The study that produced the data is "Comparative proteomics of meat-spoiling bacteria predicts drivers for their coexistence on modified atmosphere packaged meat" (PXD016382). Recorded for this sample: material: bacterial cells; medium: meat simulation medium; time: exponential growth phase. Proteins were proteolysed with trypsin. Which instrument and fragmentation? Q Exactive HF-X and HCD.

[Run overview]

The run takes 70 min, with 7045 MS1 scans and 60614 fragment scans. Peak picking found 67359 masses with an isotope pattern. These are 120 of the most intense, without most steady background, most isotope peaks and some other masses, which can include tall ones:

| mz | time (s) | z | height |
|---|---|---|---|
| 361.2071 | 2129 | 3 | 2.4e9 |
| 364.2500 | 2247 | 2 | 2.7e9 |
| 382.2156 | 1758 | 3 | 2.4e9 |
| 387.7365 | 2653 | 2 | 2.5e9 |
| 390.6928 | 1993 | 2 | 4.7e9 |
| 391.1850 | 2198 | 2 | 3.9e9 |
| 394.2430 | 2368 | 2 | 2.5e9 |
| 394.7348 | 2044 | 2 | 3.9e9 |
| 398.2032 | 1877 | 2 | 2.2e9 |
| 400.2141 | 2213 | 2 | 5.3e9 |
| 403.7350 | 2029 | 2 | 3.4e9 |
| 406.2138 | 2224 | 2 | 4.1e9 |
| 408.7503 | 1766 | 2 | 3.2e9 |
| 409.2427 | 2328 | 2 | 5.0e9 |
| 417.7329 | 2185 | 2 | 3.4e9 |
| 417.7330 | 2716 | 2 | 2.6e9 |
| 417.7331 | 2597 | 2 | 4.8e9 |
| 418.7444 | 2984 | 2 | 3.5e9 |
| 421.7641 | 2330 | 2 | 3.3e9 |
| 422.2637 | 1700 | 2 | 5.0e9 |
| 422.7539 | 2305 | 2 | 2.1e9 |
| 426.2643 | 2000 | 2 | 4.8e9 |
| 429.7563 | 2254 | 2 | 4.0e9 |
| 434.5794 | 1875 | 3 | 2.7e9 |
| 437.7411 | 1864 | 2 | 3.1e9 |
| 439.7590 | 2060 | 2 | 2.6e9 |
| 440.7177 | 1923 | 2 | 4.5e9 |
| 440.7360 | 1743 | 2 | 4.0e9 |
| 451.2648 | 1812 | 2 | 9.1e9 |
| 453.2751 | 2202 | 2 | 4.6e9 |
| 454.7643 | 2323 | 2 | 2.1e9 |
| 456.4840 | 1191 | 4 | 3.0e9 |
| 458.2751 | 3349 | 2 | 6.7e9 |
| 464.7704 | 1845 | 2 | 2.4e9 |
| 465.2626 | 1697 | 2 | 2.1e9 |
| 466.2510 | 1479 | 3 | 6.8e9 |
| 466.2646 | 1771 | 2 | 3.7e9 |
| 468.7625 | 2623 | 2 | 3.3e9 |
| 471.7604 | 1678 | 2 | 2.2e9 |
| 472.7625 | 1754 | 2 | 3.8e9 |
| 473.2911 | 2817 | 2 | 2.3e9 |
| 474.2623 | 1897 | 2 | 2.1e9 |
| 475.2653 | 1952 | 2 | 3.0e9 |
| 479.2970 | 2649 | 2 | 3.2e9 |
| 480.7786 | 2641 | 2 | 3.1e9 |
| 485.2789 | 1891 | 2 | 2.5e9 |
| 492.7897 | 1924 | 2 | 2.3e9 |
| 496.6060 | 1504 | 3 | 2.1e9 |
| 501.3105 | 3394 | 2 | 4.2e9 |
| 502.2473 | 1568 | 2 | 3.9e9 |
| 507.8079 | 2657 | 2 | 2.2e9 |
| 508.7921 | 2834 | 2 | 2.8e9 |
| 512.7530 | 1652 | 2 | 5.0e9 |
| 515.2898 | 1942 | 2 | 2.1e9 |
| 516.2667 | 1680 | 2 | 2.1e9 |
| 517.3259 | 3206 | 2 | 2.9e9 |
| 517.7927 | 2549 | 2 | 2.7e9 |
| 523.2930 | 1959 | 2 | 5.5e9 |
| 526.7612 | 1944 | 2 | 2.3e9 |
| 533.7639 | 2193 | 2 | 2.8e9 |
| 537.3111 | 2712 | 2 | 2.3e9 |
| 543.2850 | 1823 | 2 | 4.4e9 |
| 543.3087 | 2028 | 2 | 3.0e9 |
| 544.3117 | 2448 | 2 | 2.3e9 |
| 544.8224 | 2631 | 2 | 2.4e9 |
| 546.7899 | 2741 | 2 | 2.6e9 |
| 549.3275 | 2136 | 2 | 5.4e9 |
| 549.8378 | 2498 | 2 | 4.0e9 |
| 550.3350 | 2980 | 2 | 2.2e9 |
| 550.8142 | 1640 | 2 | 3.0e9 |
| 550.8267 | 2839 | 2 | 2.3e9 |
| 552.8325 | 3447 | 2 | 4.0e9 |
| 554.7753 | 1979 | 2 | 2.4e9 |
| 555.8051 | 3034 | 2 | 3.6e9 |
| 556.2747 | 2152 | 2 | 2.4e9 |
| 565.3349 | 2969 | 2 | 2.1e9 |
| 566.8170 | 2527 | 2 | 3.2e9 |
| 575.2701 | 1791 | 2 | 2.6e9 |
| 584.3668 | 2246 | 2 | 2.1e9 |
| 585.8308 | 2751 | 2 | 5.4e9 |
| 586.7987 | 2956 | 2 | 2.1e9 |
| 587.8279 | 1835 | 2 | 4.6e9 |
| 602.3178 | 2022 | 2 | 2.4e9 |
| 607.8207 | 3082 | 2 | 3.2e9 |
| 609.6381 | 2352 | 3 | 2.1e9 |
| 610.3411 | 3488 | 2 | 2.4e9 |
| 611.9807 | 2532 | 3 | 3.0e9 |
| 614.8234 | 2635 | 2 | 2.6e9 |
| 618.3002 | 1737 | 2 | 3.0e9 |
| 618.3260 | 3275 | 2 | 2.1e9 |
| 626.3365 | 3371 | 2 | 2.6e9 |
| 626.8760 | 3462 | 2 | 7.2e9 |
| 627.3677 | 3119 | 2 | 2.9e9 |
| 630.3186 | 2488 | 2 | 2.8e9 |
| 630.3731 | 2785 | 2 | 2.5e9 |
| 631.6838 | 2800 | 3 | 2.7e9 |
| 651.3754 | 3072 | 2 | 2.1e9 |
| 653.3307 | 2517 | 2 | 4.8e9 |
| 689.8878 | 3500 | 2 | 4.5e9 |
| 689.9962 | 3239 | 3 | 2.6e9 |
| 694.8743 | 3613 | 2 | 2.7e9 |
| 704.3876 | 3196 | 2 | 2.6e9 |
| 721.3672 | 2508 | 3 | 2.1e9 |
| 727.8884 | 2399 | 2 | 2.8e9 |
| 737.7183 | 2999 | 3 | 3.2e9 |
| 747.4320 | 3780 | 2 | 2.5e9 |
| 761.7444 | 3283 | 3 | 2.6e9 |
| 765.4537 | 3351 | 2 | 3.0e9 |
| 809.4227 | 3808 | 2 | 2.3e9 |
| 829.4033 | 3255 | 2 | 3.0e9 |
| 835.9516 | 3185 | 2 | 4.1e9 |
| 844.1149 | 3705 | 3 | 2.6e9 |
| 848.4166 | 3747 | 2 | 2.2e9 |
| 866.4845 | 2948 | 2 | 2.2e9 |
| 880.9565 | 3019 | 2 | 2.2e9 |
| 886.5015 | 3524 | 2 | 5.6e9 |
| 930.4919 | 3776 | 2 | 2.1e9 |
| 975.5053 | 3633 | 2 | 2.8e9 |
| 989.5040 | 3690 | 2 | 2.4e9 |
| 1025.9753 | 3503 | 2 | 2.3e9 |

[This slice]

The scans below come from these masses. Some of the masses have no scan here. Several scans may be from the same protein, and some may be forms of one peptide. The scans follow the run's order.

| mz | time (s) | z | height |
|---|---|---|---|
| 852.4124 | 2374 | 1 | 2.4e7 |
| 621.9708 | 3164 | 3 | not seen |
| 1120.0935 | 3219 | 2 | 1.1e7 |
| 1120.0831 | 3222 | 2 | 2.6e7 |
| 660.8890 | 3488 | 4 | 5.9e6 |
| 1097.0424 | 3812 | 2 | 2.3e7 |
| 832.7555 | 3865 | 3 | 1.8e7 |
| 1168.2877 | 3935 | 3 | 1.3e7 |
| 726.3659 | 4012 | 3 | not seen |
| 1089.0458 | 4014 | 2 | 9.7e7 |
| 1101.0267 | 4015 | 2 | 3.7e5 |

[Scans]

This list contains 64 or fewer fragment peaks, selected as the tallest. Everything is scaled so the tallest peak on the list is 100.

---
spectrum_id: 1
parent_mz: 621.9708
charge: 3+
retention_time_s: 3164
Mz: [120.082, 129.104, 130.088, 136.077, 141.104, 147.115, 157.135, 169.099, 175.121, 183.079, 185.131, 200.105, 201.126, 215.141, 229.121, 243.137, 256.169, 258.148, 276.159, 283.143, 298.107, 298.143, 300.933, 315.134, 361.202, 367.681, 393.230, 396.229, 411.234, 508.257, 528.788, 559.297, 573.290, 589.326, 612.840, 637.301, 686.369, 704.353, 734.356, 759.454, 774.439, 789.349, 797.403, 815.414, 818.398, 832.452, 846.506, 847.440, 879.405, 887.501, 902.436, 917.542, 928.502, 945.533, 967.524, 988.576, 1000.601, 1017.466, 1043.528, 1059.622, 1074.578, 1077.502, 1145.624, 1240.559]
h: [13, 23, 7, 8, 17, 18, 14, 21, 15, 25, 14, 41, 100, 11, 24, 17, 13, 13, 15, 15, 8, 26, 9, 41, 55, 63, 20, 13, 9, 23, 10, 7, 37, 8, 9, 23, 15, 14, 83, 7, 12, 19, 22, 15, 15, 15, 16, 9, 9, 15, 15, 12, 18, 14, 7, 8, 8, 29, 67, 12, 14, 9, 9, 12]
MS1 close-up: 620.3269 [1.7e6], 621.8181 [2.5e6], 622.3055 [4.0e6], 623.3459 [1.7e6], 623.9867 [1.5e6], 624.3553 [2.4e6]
Explained peaks:
175.121: y1 +R
393.230: y3 +AF
508.257: y4 +D
637.301: y5 +E
734.356: y6 +P
367.681: y6^2
847.440: y7 +L
1077.502: y9 +DD
1240.559: y10 +Y
818.398: y14^2
229.121: b2 +DI
902.436: b8
1017.466: b9 +D
201.126: a2
283.143: internal D[-18.0106]GK
396.229: internal LD[-18.0106]GK
120.082: imm. F
136.077: imm. Y
Best candidate: DILD[-18.0106]GKYDDLPEDAFR, fairly high

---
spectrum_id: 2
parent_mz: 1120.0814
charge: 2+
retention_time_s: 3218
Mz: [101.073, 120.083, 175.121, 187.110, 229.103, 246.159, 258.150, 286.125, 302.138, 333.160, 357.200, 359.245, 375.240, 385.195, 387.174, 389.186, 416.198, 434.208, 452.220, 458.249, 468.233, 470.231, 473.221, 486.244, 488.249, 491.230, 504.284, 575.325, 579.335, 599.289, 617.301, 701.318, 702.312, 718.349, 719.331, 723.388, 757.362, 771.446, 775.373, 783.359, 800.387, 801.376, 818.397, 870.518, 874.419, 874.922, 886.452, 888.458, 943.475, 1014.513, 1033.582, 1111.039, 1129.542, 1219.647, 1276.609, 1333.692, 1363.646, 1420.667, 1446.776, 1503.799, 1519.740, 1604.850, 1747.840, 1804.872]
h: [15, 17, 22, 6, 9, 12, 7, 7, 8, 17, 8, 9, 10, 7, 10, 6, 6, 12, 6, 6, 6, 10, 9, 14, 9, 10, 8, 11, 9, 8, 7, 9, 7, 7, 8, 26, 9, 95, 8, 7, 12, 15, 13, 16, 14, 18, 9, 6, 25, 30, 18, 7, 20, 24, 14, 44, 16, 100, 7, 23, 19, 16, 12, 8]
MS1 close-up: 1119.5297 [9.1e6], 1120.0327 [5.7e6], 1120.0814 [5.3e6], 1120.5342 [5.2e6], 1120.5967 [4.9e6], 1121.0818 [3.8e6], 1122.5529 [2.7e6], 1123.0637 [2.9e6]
Explained peaks:
175.121: y1 +R
375.240: y3 +TV
504.284: y4 +E
575.325: y5 +A
771.446: y7 +PV
870.518: y8 +V
1033.582: y9 +Y
1219.647: y11 +GE
1333.692: y12 +N
1446.776: y13 +I
1503.799: y14 +G
1604.850: y15 +T
187.110: b2 +SV
258.150: b3 +A
470.231: b5-18
617.301: b6-18
718.349: b7-18
775.373: b8-18
888.458: b9-18
302.138: internal AET
120.083: imm. F
Best candidate: SVAETFTGINGEYVPVAETVR, high

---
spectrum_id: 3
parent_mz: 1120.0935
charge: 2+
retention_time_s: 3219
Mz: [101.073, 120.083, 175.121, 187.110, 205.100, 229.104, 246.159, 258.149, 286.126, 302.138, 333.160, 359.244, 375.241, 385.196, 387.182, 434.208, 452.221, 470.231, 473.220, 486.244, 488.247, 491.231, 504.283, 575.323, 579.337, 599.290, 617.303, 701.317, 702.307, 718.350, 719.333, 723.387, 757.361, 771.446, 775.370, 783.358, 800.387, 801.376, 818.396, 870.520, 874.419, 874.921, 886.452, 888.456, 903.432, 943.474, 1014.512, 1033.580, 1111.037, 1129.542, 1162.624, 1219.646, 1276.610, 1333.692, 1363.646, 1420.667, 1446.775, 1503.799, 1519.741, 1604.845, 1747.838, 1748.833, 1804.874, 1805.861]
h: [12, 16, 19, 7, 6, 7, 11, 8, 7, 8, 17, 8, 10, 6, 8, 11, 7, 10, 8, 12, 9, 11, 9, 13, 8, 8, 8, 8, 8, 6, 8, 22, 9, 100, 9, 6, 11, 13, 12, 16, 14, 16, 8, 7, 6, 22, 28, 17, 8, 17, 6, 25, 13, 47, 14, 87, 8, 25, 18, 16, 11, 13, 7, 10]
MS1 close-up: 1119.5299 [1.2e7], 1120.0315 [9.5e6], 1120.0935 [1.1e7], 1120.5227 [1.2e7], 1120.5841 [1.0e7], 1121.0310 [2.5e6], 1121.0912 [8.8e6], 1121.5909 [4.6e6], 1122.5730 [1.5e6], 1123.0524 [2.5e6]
The same precursor as scan 2 and at about the same time. Recurring here: scan 2's y7, y8, y9, y11, y12, y13, y14 and y15.
Explained peaks:
175.121: y1 +R
375.241: y3 +TV
504.283: y4 +E
575.323: y5 +A
771.446: y7 +PV
870.520: y8 +V
1033.580: y9 +Y
1162.624: y10 +E
1219.646: y11 +G
1333.692: y12 +N
1446.775: y13 +I
1503.799: y14 +G
1604.845: y15 +T
187.110: b2 +SV
258.149: b3 +A
470.231: b5-18
617.303: b6-18
718.350: b7-18
775.370: b8-18
888.456: b9-18
302.138: internal AET
120.083: imm. F
Best candidate: SVAETFTGINGEYVPVAETVR, fairly high

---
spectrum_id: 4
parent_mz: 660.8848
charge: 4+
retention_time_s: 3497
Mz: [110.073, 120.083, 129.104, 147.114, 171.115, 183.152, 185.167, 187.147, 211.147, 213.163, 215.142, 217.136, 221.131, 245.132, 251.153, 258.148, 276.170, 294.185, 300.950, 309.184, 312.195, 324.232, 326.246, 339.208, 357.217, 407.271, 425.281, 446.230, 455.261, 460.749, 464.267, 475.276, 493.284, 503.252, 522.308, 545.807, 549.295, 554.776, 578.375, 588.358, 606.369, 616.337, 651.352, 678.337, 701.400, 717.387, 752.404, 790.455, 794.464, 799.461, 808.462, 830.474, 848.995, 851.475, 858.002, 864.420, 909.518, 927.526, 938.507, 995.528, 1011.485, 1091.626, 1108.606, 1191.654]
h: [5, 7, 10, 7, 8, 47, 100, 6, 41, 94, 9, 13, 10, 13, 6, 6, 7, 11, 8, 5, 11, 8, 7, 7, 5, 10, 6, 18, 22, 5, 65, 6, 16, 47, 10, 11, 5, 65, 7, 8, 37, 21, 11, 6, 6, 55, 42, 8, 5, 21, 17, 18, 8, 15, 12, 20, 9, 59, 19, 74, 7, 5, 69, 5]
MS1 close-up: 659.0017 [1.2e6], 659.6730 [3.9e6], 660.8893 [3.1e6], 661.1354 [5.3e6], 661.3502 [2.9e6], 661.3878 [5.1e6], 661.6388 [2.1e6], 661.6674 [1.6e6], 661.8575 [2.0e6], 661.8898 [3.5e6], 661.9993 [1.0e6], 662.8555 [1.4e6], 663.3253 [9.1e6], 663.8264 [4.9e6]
Explained peaks:
147.114: y1 +K
446.230: y4 +PSD
503.252: y5 +G
616.337: y6 +L
717.387: y7 +T
830.474: y8 +L
927.526: y9 +P
464.267: y9^2
493.284: b4
606.369: b5 +L
790.455: b7 +PS
129.104: y1-18
909.518: y9-18
455.261: y9-18^2
475.276: b4-18
588.358: b5-18
799.461: b15-17^2
848.995: b16-17^2
215.142: a2
578.375: a5
294.185: internal PLT-18
312.195: internal PLT
324.232: internal PII
425.281: internal PIIT
110.073: imm. H
Best candidate: ELLHLPSTNGKPIITVPLTLGPSDK, fairly high
Looks chimeric with: LVIGSVTEFVTR/2 at m/z 660.89, with b2 213.163, y2 276.170, b3 326.246, y4 522.308, y5 651.352, y6 752.404, y7 851.475, y8 938.507, y9 995.528

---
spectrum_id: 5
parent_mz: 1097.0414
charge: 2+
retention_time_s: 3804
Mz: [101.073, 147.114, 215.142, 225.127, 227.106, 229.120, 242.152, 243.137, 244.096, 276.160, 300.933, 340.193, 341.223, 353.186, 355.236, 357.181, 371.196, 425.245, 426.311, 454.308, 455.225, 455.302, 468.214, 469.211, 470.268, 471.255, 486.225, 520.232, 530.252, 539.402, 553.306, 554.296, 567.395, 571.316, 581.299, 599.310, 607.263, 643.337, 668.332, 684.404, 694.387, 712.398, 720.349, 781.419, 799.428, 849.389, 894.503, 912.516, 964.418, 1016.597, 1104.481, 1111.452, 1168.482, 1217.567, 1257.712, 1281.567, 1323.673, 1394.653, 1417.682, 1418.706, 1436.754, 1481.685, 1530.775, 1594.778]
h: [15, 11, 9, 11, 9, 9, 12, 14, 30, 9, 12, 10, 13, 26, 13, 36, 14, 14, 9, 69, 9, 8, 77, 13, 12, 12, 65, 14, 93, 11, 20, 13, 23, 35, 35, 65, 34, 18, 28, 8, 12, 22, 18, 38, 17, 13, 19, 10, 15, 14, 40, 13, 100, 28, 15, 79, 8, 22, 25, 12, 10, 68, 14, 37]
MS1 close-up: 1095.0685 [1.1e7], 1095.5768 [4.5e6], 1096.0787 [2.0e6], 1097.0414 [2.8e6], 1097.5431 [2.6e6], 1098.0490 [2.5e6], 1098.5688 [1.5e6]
Explained peaks:
147.114: y1 +K
276.160: y2 +E
520.232: y4 +DE
607.263: y5 +S
720.349: y6 +L
849.389: y7 +E
964.418: y8 +D
1111.452: y9 +M[+15.9949]
1168.482: y10 +G
1281.567: y11 +L
1394.653: y12 +I
1481.685: y13 +S
1594.778: y14 +I
243.137: b2 +EL
371.196: b3 +Q
486.225: b4 +D
599.310: b5 +I
712.398: b6 +I
799.428: b7 +S
912.516: b8 +I
1104.481: y10-64
1217.567: y11-64
1417.682: y13-64
1530.775: y14-64
225.127: b2-18
353.186: b3-18
468.214: b4-18
581.299: b5-18
694.387: b6-18
781.419: b7-18
894.503: b8-18
215.142: a2
571.316: a5
684.404: a6
229.120: internal DI
242.152: internal LQ
244.096: internal QD
357.181: internal LQD
470.268: internal LQDI
101.073: imm. Q
Best candidate: ELQDIISILGM[+15.9949]DELSDEEK, high

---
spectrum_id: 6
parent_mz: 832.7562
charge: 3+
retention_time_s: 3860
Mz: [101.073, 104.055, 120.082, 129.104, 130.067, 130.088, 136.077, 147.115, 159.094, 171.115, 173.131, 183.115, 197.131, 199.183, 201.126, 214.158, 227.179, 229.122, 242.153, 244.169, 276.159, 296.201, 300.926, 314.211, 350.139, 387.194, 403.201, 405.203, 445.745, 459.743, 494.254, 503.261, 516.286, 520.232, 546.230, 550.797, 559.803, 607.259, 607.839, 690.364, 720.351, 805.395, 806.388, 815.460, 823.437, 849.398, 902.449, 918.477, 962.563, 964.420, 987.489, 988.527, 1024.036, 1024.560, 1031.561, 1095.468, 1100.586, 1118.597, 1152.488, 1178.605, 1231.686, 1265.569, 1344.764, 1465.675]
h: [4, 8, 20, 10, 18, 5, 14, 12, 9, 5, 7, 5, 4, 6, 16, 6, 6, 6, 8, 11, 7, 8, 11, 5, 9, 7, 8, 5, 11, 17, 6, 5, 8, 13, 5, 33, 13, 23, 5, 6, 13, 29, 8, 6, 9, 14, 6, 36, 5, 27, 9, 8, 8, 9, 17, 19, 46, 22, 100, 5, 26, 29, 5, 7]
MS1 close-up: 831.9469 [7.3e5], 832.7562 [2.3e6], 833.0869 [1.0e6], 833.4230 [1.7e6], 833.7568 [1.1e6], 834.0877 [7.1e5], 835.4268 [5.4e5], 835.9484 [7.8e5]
Compared with scan 5, the neutral mass is about 303.18 Da heavier. The peaks in common include scan 5's y1, y2, y4, y5, y6, y7 and y8.
Explained peaks:
147.115: y1 +K
276.159: y2 +E
405.203: y3 +E
520.232: y4 +D
607.259: y5 +S
720.351: y6 +L
849.398: y7 +E
964.420: y8 +D
1095.468: y9 +M
1152.488: y10 +G
1265.569: y11 +L
690.364: b5
805.395: b6 +D
403.201: b6^2
918.477: b7 +I
459.743: b7^2
1031.561: b8 +I
516.286: b8^2
1118.597: b9 +S
559.803: b9^2
1231.686: b10 +I
1344.764: b11 +L
129.104: y1-18
130.088: y1-17
387.194: y3-18
1100.586: b9-18
550.797: b9-18^2
171.115: internal LG
173.131: internal IS-28
183.115: internal IS-18
199.183: internal II-28
201.126: internal IS
214.158: internal LQ-28
227.179: internal II
229.122: internal DI
242.153: internal LQ
296.201: internal IIS-18
314.211: internal IIS
101.073: imm. Q
104.055: imm. M
136.077: imm. Y
Best candidate: YRELQDIISILGMDELSDEEK, high

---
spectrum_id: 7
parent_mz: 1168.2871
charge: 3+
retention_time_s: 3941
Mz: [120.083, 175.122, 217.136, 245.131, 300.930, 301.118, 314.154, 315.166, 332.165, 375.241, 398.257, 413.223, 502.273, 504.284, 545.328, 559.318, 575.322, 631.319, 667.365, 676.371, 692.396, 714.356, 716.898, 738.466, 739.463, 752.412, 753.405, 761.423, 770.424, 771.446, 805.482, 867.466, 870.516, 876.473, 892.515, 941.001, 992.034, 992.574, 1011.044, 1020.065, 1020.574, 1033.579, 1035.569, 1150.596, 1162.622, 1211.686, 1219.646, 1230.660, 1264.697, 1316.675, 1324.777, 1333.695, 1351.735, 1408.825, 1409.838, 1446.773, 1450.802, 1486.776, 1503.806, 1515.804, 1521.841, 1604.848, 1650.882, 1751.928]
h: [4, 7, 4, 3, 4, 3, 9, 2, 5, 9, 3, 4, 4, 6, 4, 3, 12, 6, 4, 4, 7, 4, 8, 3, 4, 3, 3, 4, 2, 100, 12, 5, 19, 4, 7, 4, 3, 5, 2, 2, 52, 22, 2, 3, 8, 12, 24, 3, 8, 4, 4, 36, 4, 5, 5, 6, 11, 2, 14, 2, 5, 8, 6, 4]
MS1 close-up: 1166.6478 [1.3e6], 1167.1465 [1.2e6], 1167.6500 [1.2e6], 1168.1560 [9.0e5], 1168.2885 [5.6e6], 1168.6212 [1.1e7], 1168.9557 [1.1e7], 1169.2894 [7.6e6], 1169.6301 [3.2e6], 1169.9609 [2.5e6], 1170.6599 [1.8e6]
Relative to scan 3, the neutral mass is about 1263.67 Da heavier. Recurring here: scan 3's y8, y9, y10, y11, y12, y13, y14 and y15. Moved by the same mass: scan 3's b2 to 1450.802 (b12 here), b3 to 1521.841 (b13 here).
Explained peaks:
175.122: y1 +R
375.241: y3 +TV
504.284: y4 +E
575.322: y5 +A
771.446: y7 +PV
870.516: y8 +V
1033.579: y9 +Y
1162.622: y10 +E
1219.646: y11 +G
1333.695: y12 +N
1446.773: y13 +I
1503.806: y14 +G
1604.848: y15 +T
398.257: b3 +RIQ
545.328: b4 +F
692.396: b5 +F
805.482: b6 +L
892.515: b7 +S
1020.574: b8 +Q
559.318: b9^2 +P
1264.697: b10 +F
1351.735: b11 +S
676.371: b11^2
1450.802: b12 +V
1521.841: b13 +A
761.423: b13^2
1650.882: b14 +E
1751.928: b15 +T
876.473: b15^2
1316.675: y12-17
1486.776: y14-17
502.273: b8-17^2
667.365: b11-18^2
716.898: b12-18^2
752.412: b13-18^2
867.466: b15-18^2
941.001: b16-18^2
992.574: a8
217.136: internal PF-28
245.131: internal PF
301.118: internal NGE
314.154: internal PFS-18
332.165: internal PFS
631.319: internal PFSVAE
120.083: imm. F
Best candidate: RIQFFLSQPFSVAETFTGINGEYVPVAETVR, high

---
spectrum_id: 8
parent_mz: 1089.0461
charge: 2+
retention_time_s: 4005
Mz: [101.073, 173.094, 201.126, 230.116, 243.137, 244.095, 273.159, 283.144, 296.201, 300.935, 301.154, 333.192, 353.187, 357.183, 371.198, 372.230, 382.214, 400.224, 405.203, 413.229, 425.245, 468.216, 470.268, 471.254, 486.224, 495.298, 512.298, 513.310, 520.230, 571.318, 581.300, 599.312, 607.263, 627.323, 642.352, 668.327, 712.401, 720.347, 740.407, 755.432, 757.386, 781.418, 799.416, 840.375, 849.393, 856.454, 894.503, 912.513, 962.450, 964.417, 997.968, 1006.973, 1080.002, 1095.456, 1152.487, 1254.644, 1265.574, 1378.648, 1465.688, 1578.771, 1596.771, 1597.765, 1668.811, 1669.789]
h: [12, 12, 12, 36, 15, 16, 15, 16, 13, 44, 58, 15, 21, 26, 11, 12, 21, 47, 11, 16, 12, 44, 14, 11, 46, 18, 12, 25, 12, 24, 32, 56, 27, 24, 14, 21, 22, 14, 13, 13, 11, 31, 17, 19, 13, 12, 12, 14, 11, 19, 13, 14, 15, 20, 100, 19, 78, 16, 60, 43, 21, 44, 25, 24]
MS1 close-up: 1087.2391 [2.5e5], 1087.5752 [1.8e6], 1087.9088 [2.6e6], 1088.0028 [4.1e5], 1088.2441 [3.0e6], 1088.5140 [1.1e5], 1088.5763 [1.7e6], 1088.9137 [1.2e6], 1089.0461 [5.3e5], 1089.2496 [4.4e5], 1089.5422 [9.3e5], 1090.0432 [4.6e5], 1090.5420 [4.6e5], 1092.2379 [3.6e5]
Compared with scan 5, the neutral mass is about 15.99 Da lighter. The peaks in common include scan 5's b6, b7, b8, y4, y5, y6, y7 and y8. Shifted by that mass: scan 5's y9 to 1095.456, y10 to 1152.487, y11 to 1265.574, y12 to 1378.648, y13 to 1465.688.
Explained peaks:
405.203: y3 +EEK
520.230: y4 +D
607.263: y5 +S
720.347: y6 +L
849.393: y7 +E
964.417: y8 +D
1095.456: y9 +M
1152.487: y10 +G
1265.574: y11 +L
1378.648: y12 +I
1465.688: y13 +S
1578.771: y14 +I
243.137: b2 +EL
371.198: b3 +Q
486.224: b4 +D
599.312: b5 +I
712.401: b6 +I
799.416: b7 +S
912.513: b8 +I
353.187: b3-18
468.216: b4-18
581.300: b5-18
781.418: b7-18
894.503: b8-18
571.318: a5
201.126: internal IS
244.095: internal QD
357.183: internal LQD
470.268: internal LQDI
101.073: imm. Q
Best candidate: ELQDIISILGMDELSDEEK, high
Looks chimeric with: TAGAVILEPIMAVDIVAPEDNLGDVMGHVSAR/3 at m/z 1087.58, with b2 173.094, b3 230.116, b4 301.154, y3 333.192, b5 400.224, b6 513.310, y7 757.386, y8 856.454

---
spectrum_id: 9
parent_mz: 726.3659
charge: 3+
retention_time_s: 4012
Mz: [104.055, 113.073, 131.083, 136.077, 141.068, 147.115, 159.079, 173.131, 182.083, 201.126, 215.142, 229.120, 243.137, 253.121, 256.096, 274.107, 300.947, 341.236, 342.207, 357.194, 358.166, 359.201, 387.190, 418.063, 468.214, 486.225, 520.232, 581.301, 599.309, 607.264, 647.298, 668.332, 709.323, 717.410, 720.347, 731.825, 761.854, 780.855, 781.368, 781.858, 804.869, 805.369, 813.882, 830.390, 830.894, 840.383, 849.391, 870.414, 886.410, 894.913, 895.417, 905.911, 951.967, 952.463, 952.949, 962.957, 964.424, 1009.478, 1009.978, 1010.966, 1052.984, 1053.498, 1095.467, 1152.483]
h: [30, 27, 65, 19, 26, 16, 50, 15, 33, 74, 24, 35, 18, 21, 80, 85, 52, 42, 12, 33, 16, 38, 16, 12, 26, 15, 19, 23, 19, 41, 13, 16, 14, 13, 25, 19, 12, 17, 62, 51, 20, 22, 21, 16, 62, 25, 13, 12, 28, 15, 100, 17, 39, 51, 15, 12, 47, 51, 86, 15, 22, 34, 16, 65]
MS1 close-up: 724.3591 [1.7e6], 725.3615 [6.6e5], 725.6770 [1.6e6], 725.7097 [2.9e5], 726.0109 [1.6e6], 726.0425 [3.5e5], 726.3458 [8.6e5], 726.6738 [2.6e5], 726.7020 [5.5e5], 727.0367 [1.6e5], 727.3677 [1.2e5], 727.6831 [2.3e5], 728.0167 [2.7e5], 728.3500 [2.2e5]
Same neutral mass as scan 8, in a different charge state and at about the same time. The peaks in common include that scan's b5, y4, y5, y6, y7, y8, y9 and y10.
Explained peaks:
147.115: y1 +K
520.232: y4 +DEE
607.264: y5 +S
720.347: y6 +L
849.391: y7 +E
964.424: y8 +D
1095.467: y9 +M
1152.483: y10 +G
243.137: b2 +EL
486.225: b4 +QD
599.309: b5 +I
387.190: y3-18
781.368: y14-17^2
468.214: b4-18
581.301: b5-18
215.142: a2
342.207: internal DII
358.166: internal DEL
104.055: imm. M
Best candidate: ELQDIISILGMDELSDEEK, high

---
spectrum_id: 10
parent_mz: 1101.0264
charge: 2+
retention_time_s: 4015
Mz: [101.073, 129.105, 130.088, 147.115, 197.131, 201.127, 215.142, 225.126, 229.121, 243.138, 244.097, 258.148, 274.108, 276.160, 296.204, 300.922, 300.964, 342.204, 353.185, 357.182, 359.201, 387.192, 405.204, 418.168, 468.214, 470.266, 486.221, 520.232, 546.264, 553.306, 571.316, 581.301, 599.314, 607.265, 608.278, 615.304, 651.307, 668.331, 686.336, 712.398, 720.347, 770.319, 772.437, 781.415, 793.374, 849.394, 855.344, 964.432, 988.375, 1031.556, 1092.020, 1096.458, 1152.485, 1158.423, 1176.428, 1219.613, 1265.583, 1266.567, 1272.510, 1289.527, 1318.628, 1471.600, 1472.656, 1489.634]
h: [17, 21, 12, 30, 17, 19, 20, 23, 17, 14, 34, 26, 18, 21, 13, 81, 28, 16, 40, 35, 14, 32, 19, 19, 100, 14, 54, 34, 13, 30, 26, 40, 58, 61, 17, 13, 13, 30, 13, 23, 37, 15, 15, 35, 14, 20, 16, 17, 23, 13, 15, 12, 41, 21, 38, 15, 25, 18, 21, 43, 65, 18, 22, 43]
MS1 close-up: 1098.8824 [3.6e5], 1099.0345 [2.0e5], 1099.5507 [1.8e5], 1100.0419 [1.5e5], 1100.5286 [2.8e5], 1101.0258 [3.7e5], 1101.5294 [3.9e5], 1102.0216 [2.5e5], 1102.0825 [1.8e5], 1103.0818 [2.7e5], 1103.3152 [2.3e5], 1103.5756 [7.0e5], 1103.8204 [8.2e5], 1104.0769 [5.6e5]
Relative to scan 8, this peptide measures about 23.96 Da heavier. Shared peaks include scan 8's b4, b5, b6, y3, y4, y5, y6 and y7. Shifted by that mass: that scan's y8 to 988.375, y10 to 1176.428, y11 to 1289.527, y13 to 1489.634.
Explained peaks:
147.115: y1 +K
276.160: y2 +E
405.204: y3 +E
520.232: y4 +D
607.265: y5 +S
720.347: y6 +L
849.394: y7 +E
988.375: y8 +D[+23.9581]
1176.428: y10 +GM
1289.527: y11 +L
1489.634: y13 +SI
243.138: b2 +EL
486.221: b4 +QD
599.314: b5 +I
712.398: b6 +I
129.105: y1-18
130.088: y1-17
258.148: y2-18
387.192: y3-18
1158.423: y10-18
1272.510: y11-17
793.374: y14-17^2
225.126: b2-18
353.185: b3-18
468.214: b4-18
581.301: b5-18
781.415: b7-18
215.142: a2
571.316: a5
1092.020: parent-18^2
201.127: internal IS
229.121: internal DI
244.097: internal QD
342.204: internal DII
357.182: internal LQD
470.266: internal LQDI
101.073: imm. Q
Best candidate: ELQDIISILGMDELSDEEK, carrying an aluminium ion in place of three protons (+23.958 Da) at an undetermined site, fairly high

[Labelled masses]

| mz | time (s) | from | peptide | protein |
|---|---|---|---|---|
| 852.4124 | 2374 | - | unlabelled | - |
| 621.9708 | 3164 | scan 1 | DILD[-18.0106]GKYDDLPEDAFR | atpD |
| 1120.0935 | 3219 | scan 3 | SVAETFTGINGEYVPVAETVR | atpD |
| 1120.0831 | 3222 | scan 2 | SVAETFTGINGEYVPVAETVR | atpD |
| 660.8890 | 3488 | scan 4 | ELLHLPSTNGKPIITVPLTLGPSDK | 3-dehydroquinate dehydratase (A0ABM9V0M5) |
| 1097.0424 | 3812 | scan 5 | ELQDIISILGM[+15.9949]DELSDEEK | atpD |
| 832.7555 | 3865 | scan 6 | YRELQDIISILGMDELSDEEK | atpD |
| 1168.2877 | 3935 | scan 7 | RIQFFLSQPFSVAETFTGINGEYVPVAETVR | atpD |
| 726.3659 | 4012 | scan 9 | ELQDIISILGMDELSDEEK | atpD |
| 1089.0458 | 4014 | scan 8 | ELQDIISILGMDELSDEEK | atpD |
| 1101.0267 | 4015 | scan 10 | ELQDIISILGMDELSDEEK and an aluminium ion in place of three protons (+23.958 Da), position not fixed by the fragments | atpD |

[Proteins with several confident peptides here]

- Scans 1, 2, 3, 5, 6, 7, 8, 9 and 10: 5 peptides of ATP synthase subunit beta (atpD, A0A9Q3SXF9). These scans cover residues 372-392, 400-430 and 434-449 of its 466 residues.